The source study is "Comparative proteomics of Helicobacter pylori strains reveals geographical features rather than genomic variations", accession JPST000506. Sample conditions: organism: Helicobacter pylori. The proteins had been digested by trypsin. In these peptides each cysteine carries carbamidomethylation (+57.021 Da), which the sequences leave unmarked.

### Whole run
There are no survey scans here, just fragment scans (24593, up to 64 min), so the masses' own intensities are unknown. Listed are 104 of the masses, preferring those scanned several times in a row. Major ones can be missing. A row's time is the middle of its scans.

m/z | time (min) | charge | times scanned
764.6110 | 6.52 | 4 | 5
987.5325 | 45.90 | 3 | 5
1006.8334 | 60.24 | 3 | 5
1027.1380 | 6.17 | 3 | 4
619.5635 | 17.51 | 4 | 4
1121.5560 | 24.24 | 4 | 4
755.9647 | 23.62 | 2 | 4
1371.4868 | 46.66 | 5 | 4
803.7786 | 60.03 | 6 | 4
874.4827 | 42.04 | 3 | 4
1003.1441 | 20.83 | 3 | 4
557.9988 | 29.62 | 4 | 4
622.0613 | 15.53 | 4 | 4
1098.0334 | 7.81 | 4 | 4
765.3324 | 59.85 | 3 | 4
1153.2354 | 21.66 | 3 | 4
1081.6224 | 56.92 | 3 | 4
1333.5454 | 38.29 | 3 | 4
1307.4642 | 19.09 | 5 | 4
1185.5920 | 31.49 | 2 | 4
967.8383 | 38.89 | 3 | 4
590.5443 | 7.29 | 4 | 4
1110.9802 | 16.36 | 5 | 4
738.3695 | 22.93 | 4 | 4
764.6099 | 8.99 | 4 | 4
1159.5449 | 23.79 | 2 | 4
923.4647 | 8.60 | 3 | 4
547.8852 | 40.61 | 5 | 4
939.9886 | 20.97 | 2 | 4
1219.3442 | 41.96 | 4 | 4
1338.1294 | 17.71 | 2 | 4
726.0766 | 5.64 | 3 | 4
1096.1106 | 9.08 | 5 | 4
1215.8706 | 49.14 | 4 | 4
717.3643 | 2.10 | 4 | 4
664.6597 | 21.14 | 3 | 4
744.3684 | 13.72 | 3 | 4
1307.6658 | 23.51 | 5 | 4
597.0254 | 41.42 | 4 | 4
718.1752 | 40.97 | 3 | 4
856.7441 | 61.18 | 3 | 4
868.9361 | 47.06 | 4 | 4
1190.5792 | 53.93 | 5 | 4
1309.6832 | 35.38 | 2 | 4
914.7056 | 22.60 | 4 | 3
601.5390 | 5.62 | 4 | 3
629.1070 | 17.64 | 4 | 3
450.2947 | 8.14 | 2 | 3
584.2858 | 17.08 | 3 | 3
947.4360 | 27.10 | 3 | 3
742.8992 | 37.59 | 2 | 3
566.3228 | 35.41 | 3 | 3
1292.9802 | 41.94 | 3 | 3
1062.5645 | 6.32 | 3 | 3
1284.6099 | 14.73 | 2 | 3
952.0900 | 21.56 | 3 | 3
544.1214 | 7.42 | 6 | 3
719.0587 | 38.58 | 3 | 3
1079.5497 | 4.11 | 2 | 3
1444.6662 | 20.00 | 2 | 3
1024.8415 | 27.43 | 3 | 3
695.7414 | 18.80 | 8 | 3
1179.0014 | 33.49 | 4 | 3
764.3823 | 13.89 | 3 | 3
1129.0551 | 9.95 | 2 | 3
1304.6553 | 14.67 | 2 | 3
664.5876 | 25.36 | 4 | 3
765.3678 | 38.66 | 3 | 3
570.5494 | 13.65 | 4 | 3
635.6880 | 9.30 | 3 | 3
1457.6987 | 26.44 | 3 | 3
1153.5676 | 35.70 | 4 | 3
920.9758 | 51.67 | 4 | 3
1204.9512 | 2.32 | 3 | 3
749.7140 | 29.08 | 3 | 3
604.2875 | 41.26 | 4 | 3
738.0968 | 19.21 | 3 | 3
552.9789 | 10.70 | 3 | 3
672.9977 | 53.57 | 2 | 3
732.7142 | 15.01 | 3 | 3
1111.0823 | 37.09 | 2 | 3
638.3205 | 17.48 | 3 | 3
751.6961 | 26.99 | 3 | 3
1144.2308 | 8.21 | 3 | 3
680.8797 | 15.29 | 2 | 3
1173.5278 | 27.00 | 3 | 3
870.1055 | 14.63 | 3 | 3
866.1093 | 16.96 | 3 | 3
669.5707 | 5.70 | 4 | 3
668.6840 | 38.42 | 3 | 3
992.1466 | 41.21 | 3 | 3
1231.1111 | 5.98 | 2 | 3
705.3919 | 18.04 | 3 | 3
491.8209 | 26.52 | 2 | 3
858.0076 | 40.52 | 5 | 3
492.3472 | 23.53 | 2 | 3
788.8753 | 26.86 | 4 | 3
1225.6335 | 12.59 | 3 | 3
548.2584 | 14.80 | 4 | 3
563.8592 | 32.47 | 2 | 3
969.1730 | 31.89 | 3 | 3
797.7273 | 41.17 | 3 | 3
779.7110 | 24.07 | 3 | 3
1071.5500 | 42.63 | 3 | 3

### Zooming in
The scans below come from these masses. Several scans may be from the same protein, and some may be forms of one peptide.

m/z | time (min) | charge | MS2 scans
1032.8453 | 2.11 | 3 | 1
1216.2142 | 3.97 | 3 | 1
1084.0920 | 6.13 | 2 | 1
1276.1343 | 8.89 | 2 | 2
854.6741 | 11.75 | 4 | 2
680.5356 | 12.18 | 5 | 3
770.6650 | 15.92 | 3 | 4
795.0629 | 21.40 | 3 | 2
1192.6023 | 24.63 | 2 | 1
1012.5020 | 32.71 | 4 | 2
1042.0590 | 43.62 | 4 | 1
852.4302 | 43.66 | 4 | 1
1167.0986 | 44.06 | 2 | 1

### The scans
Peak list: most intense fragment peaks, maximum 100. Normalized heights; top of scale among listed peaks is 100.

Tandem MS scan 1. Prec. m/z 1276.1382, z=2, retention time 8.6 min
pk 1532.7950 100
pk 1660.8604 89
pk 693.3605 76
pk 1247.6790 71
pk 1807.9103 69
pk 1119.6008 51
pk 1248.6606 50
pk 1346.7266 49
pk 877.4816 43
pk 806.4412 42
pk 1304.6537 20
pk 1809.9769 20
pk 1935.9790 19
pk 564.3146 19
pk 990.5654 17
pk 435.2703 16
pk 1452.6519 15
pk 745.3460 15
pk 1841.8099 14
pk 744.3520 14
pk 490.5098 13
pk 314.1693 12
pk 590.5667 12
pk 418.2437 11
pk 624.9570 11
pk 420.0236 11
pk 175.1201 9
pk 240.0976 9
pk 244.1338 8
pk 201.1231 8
Likeliest peptide: AELSSQQFQGEVQELAIEEFLR
Chance of being right: 99%
From: DUF2130 domain-containing protein (HG562_05560, A0AAE7TRG5)
Fragment annotation: {"y13": 1532.7950, "y14": 1660.8604, "y5": 693.3605, "y10": 1247.6790, "y15": 1807.9103, "y9": 1119.6008, "y11": 1346.7266, "y7": 877.4816, "y6": 806.4412, "y16": 1935.9790, "y4": 564.3146, "y8": 990.5654, "y3": 435.2703, "b7": 744.3520, "b3": 314.1693, "y3-NH3": 418.2437, "y1": 175.1201, "LS internal": 201.1231}

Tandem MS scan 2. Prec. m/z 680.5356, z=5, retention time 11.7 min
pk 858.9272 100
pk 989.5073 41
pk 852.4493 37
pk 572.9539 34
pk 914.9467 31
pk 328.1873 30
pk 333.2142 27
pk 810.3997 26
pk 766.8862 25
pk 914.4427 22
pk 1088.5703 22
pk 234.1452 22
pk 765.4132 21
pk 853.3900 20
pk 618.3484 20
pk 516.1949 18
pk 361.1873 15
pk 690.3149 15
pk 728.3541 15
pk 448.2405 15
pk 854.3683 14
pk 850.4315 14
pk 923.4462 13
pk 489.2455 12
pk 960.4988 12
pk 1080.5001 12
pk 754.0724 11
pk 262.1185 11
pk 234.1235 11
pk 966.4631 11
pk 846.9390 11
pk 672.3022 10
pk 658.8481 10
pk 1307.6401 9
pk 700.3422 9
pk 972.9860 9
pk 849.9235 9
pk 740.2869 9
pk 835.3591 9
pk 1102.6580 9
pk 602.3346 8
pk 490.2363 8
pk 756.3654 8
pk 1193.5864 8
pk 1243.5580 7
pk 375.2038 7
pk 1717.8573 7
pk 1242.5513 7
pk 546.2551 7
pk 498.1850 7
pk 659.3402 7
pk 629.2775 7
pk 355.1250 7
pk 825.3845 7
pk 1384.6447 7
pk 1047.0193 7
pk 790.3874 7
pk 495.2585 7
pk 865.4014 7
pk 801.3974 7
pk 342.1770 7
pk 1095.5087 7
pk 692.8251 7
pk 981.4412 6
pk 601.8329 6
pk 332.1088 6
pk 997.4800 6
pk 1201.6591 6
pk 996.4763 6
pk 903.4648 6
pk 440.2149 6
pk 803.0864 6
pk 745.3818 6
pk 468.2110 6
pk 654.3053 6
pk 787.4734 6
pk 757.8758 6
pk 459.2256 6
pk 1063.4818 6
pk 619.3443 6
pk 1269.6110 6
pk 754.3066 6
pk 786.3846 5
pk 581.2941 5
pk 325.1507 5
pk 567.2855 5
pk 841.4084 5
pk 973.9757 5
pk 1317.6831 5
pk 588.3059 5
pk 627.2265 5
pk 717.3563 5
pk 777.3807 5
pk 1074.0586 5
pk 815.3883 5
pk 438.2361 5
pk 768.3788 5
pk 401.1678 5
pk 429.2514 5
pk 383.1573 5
Likeliest peptide: no confident match

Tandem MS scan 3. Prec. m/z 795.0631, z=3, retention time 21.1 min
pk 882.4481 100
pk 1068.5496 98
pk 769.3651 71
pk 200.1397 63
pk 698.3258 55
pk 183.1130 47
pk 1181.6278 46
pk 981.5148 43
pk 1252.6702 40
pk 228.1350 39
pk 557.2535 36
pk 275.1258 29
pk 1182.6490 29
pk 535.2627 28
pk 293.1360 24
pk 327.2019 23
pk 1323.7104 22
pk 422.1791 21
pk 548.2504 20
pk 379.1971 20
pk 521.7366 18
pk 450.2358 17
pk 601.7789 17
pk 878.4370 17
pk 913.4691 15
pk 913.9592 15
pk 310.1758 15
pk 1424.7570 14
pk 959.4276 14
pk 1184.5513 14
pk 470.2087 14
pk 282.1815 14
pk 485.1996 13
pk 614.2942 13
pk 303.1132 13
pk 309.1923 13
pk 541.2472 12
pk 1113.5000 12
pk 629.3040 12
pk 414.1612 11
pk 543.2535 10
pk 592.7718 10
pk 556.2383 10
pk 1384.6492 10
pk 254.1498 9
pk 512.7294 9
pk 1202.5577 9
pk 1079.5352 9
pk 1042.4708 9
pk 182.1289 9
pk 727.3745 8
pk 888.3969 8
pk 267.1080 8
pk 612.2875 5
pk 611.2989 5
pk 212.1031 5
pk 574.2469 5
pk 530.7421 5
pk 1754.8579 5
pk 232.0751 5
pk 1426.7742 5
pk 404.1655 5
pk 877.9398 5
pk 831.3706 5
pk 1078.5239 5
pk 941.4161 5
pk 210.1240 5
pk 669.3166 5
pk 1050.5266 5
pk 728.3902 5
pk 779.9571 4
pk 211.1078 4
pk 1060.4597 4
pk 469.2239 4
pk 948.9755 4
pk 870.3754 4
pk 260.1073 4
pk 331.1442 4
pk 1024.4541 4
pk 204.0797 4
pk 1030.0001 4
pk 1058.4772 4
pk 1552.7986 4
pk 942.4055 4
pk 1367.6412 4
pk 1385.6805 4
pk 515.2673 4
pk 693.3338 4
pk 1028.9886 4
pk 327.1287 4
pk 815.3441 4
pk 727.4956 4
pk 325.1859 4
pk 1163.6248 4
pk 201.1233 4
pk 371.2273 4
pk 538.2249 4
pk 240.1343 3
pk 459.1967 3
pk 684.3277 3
Likeliest peptide: YASYQRGLNKFLASWGYACK
Chance of being right: 70%
Other candidates: anything else [30%]
From: McrBC restriction endonuclease system McrB subunit (AM496_05065, A0ABD4B530), if the peptide is right
Fragment annotation: {"b6": 769.3651, "b10": 1181.6278, "y10^2": 601.7789, "b16-NH3^2": 913.4691, "b12-NH3": 1424.7570, "y10-H2O": 1184.5513, "b4": 485.1996, "y4": 541.2472, "y10-H2O^2": 592.7718, "y10": 1202.5577, "b18-H2O^2": 1030.0001, "y8": 942.4055}

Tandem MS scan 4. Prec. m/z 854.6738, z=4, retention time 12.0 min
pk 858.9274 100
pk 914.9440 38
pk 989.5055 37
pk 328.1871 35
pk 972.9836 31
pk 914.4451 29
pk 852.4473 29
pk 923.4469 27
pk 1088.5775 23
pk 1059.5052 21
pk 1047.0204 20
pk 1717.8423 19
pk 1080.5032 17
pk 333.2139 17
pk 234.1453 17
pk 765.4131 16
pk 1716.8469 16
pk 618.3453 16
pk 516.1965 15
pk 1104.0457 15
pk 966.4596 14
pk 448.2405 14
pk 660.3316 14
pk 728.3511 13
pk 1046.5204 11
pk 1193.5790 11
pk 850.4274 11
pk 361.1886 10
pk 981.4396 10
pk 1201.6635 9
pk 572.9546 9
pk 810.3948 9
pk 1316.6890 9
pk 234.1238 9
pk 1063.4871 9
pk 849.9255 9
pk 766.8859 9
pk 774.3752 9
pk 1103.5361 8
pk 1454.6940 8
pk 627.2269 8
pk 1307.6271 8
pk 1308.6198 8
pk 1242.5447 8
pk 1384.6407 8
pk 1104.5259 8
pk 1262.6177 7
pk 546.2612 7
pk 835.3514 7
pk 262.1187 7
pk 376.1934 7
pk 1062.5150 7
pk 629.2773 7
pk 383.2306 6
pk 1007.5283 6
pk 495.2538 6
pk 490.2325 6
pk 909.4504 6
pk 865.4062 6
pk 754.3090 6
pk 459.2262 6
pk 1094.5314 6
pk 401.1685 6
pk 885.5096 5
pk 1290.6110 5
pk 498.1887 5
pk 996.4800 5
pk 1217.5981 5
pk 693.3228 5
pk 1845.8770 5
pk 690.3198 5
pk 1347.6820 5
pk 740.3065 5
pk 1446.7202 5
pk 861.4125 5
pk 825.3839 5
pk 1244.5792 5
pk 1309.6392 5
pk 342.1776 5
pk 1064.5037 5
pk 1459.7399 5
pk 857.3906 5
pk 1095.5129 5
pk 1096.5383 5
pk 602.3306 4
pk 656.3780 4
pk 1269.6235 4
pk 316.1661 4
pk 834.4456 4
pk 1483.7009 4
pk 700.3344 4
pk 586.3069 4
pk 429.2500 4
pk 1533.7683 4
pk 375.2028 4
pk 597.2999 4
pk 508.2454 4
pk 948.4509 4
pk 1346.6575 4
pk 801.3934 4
Likeliest peptide: VIDMSSGYLNLNFVEPSSEDIVHSFGVDVSR as its M+3 isotope
Chance of being right: 75%
Other candidates: anything else [25%]
From: a variant or close relative of Neuraminyllactose-binding hemagglutinin (C2842_02115, A0AAC8SAL5), if the peptide is right
Fragment annotation: {"b3": 328.1871, "b10": 1080.5032, "b9": 966.4596, "b11": 1193.5790, "b10-NH3": 1063.4871, "b13": 1454.6940, "b12": 1307.6271, "b24-H2O^2": 1308.6198, "b5": 546.2612, "b4": 459.2262, "b12-NH3": 1290.6110, "b7": 690.3198, "y13": 1459.7399, "b9-H2O": 948.4509}

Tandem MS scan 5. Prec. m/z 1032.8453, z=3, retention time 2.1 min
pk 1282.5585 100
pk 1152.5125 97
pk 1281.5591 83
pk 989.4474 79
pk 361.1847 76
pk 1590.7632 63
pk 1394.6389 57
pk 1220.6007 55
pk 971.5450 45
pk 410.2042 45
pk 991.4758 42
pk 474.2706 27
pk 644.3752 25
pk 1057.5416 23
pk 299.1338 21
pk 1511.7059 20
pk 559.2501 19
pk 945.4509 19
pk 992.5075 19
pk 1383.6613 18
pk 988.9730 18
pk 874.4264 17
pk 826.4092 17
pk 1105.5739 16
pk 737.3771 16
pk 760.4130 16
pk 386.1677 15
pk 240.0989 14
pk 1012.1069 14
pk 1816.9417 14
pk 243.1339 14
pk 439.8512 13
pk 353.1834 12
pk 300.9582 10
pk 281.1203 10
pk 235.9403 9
Likeliest peptide: EQLGMLTAFISP(+15.99)NSPVIEYDDDGLIGER as its M+1 isotope
Chance of being right: 45%
Other candidates: EQLGM(+15.99)LTAFISPNSPVIEYDDDGLIGER as its M+1 isotope [20%]; EQLGM(+15.99)LTAFISPN(+0.98)SPVIEYDDDGLIGER [15%]; EQLGM(+15.99)LATFISPNSPVIEYDDDGLIGER as its M+1 isotope [5%]; anything else [15%]
From: IS701 family transposase (RGC53_02595, A0AAW8XCX4), if the peptide is right
Fragment annotation, assuming the first: {"y11+i": 1282.5585, "y10": 1152.5125, "y11": 1281.5591, "y9": 989.4474, "y3": 361.1847, "y14": 1590.7632, "y12": 1394.6389, "b4-H2O": 410.2042, "b9": 991.4758, "y4": 474.2706, "y6": 644.3752, "NSP internal": 299.1338, "b5": 559.2501, "y8": 874.4264, "b8-H2O": 826.4092, "b2-H2O": 240.0989, "IE internal": 243.1339, "b3-H2O": 353.1834}

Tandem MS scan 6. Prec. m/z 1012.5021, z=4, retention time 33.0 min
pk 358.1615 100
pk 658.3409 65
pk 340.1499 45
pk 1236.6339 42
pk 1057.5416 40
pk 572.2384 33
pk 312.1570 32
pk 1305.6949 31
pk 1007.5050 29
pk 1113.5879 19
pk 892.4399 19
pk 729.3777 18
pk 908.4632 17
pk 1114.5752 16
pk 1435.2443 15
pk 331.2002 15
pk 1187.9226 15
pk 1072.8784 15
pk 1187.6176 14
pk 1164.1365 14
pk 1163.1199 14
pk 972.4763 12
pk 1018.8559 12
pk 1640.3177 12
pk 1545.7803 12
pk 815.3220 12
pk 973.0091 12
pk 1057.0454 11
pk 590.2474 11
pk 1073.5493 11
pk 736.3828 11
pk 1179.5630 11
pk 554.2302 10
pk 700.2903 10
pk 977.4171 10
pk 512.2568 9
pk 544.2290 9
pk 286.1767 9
Likeliest peptide: EDIMTQNYALMQHFVLVAQGMRPPVGEVYAPTESPK
Chance of being right: 90%
From: NADH-quinone oxidoreductase subunit D (nuoD, A0A0J8JSC8)
Fragment annotation: {"b3": 358.1615, "y6": 658.3409, "b3-H2O": 340.1499, "b5-H2O": 572.2384, "y19^2": 1007.5050, "y21^2": 1113.5879, "y8": 892.4399, "y7": 729.3777, "y3": 331.2002, "y22^2": 1163.1199, "b7-NH3": 815.3220, "y20^2": 1057.0454, "b5": 590.2474, "b6-H2O": 700.2903, "b8-H2O": 977.4171}

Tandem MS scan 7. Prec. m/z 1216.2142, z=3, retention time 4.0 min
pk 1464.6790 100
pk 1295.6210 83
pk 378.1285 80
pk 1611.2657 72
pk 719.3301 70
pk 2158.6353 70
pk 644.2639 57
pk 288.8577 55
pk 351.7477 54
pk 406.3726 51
Likeliest peptide: none found

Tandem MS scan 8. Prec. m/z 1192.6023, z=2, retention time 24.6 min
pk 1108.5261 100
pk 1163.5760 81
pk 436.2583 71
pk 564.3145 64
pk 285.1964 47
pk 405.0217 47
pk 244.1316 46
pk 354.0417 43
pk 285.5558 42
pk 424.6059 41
Likeliest peptide: LSVGIEHEQDLLEDLEQAFAK
Chance of being right: 60%
Other candidates: anything else [40%]
From: Cystathionine gamma-synthase (BB451_00905, A0AB73RRE6), if the peptide is right
Fragment annotation: {"b10": 1108.5261, "y10": 1163.5760, "y4": 436.2583, "y5": 564.3145, "SVG internal": 244.1316}

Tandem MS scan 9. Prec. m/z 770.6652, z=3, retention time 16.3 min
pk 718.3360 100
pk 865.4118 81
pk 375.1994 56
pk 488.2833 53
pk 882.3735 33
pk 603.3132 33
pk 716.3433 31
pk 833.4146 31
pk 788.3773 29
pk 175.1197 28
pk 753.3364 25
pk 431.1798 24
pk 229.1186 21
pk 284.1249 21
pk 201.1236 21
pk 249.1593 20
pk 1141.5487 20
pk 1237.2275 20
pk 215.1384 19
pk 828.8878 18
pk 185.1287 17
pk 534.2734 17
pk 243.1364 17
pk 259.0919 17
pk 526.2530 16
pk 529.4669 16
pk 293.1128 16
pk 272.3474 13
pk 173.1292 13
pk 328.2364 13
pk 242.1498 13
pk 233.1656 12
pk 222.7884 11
Likeliest peptide: ATEEIYEEFADM(+15.99)FDDLAER
Chance of being right: 90%
From: DNA protection during starvation protein (dps, P43313)
Fragment annotation: {"y6": 718.3360, "y7": 865.4118, "y3": 375.1994, "y4": 488.2833, "y5": 603.3132, "y1": 175.1197, "b4": 431.1798, "DL internal": 229.1186, "b3-H2O": 284.1249, "DL-CO internal": 201.1236, "EI-CO internal": 215.1384, "LA internal": 185.1287, "EI internal": 243.1364, "EE internal": 259.0919, "b5-H2O": 526.2530, "YE internal": 293.1128}

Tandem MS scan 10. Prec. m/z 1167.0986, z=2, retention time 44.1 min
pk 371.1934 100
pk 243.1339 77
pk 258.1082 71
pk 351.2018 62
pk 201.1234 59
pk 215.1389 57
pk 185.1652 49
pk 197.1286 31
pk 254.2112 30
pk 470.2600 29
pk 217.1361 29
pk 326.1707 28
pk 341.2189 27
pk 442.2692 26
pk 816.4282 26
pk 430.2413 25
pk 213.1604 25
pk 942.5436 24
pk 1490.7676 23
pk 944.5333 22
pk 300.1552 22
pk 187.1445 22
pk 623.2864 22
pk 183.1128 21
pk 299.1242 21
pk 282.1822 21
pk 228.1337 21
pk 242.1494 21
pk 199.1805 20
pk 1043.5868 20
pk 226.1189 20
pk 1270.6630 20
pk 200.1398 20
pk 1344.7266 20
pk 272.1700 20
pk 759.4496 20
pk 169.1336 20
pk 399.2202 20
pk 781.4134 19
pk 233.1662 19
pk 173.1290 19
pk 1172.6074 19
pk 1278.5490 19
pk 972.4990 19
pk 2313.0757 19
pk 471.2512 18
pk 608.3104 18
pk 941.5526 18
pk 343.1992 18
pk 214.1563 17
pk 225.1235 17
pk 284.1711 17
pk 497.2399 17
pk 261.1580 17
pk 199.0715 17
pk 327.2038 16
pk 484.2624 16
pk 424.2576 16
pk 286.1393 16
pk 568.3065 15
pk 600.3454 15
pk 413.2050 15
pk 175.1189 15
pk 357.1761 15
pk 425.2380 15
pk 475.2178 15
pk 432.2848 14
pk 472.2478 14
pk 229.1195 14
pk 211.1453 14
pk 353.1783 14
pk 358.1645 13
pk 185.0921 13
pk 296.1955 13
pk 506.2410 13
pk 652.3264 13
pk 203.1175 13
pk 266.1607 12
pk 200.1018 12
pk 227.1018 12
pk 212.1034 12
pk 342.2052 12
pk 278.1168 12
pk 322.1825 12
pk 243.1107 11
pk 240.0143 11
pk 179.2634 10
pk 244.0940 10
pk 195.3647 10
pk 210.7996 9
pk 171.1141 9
Likeliest peptide: IETIEQEFGQDVANLVDALTK
Chance of being right: 90%
From: Penta-phosphate guanosine-3'-pyrophosphohydrolase (B0X69_05920, A0A4Y4WU36)
Fragment annotation: {"b2": 243.1339, "a2": 215.1389, "b3-H2O": 326.1707, "y14": 1490.7676, "y9": 944.5333, "y10": 1043.5868, "y7": 759.4496, "b2-H2O": 225.1235, "b5-H2O": 568.3065, "y4": 432.2848}

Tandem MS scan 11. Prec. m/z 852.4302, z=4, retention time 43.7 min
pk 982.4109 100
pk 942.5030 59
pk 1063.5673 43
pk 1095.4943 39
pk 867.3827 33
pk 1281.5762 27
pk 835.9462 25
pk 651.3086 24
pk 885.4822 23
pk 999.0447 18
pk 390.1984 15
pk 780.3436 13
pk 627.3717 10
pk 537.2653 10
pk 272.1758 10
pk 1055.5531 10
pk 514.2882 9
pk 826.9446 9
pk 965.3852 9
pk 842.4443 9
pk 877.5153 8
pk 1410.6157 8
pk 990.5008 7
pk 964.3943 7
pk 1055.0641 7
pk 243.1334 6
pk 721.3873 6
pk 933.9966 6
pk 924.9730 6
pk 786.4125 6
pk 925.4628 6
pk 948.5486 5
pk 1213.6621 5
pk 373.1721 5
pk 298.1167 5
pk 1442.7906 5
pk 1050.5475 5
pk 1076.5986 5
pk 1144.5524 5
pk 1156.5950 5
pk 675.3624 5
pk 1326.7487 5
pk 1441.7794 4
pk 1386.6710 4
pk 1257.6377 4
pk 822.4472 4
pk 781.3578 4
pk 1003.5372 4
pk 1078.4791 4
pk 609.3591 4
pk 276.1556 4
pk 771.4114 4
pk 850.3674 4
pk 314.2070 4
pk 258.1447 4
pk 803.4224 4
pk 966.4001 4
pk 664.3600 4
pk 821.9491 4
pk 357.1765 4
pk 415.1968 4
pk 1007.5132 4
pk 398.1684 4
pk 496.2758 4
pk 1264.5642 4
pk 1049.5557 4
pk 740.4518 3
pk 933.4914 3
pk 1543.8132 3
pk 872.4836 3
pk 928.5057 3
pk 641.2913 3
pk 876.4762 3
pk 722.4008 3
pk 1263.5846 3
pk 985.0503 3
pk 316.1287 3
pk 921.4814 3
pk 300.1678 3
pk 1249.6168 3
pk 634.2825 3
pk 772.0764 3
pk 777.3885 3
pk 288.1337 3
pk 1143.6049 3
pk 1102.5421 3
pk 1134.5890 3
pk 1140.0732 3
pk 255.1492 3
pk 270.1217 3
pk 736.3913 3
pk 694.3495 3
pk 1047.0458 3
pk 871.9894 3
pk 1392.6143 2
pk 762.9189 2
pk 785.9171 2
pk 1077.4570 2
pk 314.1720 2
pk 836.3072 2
Likeliest peptide: SLIEALIHAGAHLDTQVNIEWLDSENFNEK
Chance of being right: 99%
From: CTP synthase (pyrG, Q9ZM99)
Fragment annotation: {"y8": 982.4109, "b18^2": 942.5030, "b20^2": 1063.5673, "y9": 1095.4943, "y7": 867.3827, "y10": 1281.5762, "b16^2": 835.9462, "y5": 651.3086, "b17^2": 885.4822, "b19^2": 999.0447, "y3": 390.1984, "y6": 780.3436, "b6": 627.3717, "y4": 537.2653, "WL-CO internal": 272.1758, "b5": 514.2882, "b16-H2O^2": 826.9446, "y8-NH3": 965.3852, "b8": 877.5153, "y11": 1410.6157, "y8-H2O": 964.3943, "b20-NH3^2": 1055.0641, "IE internal": 243.1334, "b14^2": 721.3873, "b18-NH3^2": 933.9966, "b9": 948.5486, "b12": 1213.6621, "y3-NH3": 373.1721, "EW-H2O internal": 298.1167, "b14+i": 1442.7906, "b11": 1076.5986, "b21^2": 1156.5950, "b13": 1326.7487, "b14": 1441.7794, "y9-NH3": 1078.4791, "b6-H2O": 609.3591, "y2": 276.1556, "b21^3": 771.4114, "y7-NH3": 850.3674, "b3": 314.2070, "y2-H2O": 258.1447, "NIE internal": 357.1765, "WLD internal": 415.1968, "b5-H2O": 496.2758, "b7": 740.4518, "b18-H2O^2": 933.4914, "y10^2": 641.2913, "b17-H2O^2": 876.4762, "EW internal": 316.1287, "WL internal": 300.1678, "y5-NH3": 634.2825, "EW-CO internal": 288.1337, "y11-H2O": 1392.6143, "b15-H2O^2": 762.9189, "IEA internal": 314.1720}

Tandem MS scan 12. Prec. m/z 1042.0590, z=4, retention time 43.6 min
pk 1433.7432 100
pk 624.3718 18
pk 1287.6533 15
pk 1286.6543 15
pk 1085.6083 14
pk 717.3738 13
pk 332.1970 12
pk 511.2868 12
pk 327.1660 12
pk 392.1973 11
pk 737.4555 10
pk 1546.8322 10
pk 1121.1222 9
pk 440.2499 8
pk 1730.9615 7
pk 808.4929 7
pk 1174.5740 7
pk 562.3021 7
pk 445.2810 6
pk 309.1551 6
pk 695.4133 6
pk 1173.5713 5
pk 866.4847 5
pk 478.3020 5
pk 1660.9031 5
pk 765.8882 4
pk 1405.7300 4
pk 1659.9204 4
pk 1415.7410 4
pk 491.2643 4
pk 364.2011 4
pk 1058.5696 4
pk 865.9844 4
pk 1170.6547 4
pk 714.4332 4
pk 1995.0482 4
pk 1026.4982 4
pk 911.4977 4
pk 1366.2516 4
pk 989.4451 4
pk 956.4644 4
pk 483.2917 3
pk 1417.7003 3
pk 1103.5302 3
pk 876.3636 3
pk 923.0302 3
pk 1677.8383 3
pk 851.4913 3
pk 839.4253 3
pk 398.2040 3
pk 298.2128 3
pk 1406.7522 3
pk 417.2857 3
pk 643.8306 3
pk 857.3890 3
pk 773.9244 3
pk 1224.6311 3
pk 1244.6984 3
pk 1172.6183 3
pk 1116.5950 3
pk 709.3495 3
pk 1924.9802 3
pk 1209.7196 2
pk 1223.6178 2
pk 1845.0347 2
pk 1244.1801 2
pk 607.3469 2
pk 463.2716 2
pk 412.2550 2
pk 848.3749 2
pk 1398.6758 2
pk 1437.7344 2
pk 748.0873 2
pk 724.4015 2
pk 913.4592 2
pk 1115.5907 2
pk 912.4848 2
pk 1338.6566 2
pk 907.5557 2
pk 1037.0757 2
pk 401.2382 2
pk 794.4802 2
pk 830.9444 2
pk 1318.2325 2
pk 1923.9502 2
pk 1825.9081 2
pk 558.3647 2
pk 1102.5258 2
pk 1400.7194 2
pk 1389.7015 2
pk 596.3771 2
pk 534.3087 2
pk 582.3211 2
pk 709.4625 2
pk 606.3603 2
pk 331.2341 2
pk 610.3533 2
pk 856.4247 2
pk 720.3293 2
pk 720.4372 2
Likeliest peptide: FIAILSEHFGGNFPFFVAPTQIALIPINEEHHVFALK as its M+1 isotope
Chance of being right: 99%
From: Threonine--tRNA ligase (thrS, P56071)
Fragment annotation: {"PTQIAL internal": 624.3718, "b12+i": 1287.6533, "b12": 1286.6543, "y19^2": 1085.6083, "b13^2": 717.3738, "b3": 332.1970, "PTQIA internal": 511.2868, "PTQ internal": 327.1660, "FPF internal": 392.1973, "y13": 1546.8322, "y20^2": 1121.1222, "PTQI internal": 440.2499, "y15": 1730.9615, "PFFVA internal": 562.3021, "b4": 445.2810, "PTQ-H2O internal": 309.1551, "y15^2+i": 866.4847, "y4": 478.3020, "b14^2": 765.8882, "y14": 1659.9204, "y12-H2O": 1415.7410, "PFFV internal": 491.2643, "b9": 1058.5696, "y15^2": 865.9844, "y21^2": 1170.6547, "y6": 714.4332, "b8": 911.4977, "b25^2": 1366.2516, "b15": 1677.8383, "y7": 851.4913, "b15^2": 839.4253, "APTQ internal": 398.2040, "IAI internal": 298.2128, "a4": 417.2857, "b12^2": 643.8306, "y13^2": 773.9244, "y10+i": 1224.6311, "b11": 1172.6183, "b10+i": 1116.5950, "y10": 1223.6178, "y22^2": 1244.1801, "b10": 1115.5907, "y18^2": 1037.0757, "b5": 558.3647, "y3": 331.2341, "PINEEH internal": 720.3293}

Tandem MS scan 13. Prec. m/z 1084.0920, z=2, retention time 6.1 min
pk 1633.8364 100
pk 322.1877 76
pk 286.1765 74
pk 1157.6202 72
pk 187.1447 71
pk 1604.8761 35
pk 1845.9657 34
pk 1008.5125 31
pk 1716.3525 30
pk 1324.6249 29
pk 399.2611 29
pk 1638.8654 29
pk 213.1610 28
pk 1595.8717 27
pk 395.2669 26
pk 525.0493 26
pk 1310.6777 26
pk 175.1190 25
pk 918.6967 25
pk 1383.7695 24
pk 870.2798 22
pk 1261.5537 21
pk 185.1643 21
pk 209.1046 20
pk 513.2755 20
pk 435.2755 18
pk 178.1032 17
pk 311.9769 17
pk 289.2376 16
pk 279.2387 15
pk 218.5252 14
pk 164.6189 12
Likeliest peptide: AHILEGYLIALDNIDEIVR
Chance of being right: 90%
From: DNA gyrase subunit A (gyrA, A0A6S6PD79)
Fragment annotation: {"b15-H2O": 1633.8364, "b3": 322.1877, "y10": 1157.6202, "y16": 1845.9657, "y1": 175.1190, "y12": 1383.7695, "b2": 209.1046, "b4": 435.2755}

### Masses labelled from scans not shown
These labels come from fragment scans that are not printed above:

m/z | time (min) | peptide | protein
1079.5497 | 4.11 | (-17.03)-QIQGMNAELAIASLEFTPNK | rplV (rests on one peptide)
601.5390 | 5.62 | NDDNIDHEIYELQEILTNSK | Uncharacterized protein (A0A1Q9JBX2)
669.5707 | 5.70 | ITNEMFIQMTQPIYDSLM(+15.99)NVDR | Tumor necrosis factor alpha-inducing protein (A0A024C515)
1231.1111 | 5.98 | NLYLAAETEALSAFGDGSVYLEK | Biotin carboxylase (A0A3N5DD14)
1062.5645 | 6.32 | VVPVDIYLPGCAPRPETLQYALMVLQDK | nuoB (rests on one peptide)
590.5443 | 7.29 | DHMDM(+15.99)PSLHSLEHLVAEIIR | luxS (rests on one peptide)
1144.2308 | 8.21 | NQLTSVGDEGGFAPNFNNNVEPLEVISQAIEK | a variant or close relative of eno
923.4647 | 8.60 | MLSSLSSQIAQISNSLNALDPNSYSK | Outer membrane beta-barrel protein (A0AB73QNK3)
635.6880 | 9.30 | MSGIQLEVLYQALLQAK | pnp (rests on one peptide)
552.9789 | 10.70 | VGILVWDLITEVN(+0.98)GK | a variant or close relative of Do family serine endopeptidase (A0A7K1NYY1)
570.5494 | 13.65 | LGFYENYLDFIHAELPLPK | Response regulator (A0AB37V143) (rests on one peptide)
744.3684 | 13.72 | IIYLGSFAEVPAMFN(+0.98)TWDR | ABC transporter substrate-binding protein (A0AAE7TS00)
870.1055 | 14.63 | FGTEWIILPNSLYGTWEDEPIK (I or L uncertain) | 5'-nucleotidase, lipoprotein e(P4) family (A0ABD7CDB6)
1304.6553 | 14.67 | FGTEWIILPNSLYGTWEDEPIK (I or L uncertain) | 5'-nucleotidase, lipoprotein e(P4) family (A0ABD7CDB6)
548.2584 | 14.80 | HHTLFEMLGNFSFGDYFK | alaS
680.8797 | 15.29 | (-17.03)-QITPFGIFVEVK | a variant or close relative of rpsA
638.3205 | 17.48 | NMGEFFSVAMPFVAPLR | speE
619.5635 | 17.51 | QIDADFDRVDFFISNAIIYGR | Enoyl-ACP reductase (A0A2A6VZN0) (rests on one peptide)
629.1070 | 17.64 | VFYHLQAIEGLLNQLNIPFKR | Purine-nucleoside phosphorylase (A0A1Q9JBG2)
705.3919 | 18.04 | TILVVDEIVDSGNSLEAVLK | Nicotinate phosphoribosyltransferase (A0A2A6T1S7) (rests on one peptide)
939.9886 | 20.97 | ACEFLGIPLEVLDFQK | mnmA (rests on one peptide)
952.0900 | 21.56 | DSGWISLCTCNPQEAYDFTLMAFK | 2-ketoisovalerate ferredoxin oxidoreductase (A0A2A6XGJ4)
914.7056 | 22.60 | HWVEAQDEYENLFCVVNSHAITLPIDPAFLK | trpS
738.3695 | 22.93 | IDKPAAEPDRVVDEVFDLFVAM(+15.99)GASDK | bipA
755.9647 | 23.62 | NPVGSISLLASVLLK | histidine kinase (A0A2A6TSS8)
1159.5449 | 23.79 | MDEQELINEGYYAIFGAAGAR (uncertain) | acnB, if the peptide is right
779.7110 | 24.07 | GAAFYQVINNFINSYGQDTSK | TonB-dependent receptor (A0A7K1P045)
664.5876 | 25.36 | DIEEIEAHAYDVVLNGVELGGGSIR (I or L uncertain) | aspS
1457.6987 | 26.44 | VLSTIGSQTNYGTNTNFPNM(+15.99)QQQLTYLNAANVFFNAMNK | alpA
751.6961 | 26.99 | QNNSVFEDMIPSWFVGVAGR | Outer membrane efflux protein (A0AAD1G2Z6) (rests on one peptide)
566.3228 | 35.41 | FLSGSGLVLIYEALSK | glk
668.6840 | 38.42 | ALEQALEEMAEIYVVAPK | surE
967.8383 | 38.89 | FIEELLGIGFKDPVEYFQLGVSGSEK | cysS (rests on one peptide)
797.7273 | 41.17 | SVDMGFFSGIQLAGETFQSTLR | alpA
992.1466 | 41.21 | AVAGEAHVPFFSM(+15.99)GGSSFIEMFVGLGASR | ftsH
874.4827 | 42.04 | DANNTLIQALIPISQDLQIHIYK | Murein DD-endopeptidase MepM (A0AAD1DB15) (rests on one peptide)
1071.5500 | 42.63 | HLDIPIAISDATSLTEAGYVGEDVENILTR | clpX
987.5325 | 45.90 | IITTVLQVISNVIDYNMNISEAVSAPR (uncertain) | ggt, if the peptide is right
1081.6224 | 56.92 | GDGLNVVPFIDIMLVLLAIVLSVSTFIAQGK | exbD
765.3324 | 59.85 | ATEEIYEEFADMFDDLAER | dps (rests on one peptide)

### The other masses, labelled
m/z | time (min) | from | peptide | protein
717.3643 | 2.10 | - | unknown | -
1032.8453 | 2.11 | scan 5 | EQLGMLTAFISP(+15.99)NSPVIEYDDDGLIGER as its M+1 isotope (only a guess) | IS701 family transposase (A0AAW8XCX4), if the peptide is right
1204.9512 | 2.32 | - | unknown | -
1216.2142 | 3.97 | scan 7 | unknown | -
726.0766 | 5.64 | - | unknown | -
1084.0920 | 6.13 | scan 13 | AHILEGYLIALDNIDEIVR | gyrA
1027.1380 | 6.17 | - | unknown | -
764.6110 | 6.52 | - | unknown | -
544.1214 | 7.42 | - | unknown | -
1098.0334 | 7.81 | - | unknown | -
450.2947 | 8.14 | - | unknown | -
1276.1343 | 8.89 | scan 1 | AELSSQQFQGEVQELAIEEFLR | DUF2130 domain-containing protein (A0AAE7TRG5)
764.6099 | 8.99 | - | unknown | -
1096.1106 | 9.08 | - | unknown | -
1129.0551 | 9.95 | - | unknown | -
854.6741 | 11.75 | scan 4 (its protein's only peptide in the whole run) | VIDMSSGYLNLNFVEPSSEDIVHSFGVDVSR as its M+3 isotope (uncertain) | a variant or close relative of Neuraminyllactose-binding hemagglutinin (A0AAC8SAL5), if the peptide is right (rests on one peptide)
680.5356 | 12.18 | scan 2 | unknown | -
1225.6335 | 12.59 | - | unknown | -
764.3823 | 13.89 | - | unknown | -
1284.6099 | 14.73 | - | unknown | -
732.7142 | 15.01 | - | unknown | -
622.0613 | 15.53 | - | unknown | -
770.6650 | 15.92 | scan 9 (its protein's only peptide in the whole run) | ATEEIYEEFADM(+15.99)FDDLAER | dps (rests on one peptide)
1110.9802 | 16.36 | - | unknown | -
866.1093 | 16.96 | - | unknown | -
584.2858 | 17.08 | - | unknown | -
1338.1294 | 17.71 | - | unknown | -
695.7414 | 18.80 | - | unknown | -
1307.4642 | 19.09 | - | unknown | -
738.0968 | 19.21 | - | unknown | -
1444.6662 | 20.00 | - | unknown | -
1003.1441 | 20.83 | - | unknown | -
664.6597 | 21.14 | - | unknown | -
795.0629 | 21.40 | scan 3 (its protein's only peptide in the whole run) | YASYQRGLNKFLASWGYACK (uncertain) | McrBC restriction endonuclease system McrB subunit (A0ABD4B530), if the peptide is right (rests on one peptide)
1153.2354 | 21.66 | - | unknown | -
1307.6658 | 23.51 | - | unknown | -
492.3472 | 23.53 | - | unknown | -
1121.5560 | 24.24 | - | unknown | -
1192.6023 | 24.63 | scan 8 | LSVGIEHEQDLLEDLEQAFAK (uncertain) | Cystathionine gamma-synthase (A0AB73RRE6), if the peptide is right
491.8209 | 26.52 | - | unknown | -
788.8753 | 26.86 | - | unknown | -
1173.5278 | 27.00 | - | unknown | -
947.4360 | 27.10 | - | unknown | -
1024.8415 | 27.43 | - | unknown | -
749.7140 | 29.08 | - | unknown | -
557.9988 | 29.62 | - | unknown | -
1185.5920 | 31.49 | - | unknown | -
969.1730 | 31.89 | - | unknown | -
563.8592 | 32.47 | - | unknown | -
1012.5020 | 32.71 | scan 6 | EDIMTQNYALMQHFVLVAQGMRPPVGEVYAPTESPK | nuoD
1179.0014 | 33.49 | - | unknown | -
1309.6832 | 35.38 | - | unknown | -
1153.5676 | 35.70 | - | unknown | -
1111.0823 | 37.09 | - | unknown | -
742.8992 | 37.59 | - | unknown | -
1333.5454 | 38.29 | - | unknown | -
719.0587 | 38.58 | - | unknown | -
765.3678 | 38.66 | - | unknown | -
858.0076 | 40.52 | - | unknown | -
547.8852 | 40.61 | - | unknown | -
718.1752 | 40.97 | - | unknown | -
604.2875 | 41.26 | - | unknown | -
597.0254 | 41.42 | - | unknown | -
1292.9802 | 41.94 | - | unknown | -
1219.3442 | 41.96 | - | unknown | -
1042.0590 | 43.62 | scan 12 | FIAILSEHFGGNFPFFVAPTQIALIPINEEHHVFALK as its M+1 isotope | thrS
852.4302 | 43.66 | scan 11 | SLIEALIHAGAHLDTQVNIEWLDSENFNEK | pyrG
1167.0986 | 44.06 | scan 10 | IETIEQEFGQDVANLVDALTK | Penta-phosphate guanosine-3'-pyrophosphohydrolase (A0A4Y4WU36)
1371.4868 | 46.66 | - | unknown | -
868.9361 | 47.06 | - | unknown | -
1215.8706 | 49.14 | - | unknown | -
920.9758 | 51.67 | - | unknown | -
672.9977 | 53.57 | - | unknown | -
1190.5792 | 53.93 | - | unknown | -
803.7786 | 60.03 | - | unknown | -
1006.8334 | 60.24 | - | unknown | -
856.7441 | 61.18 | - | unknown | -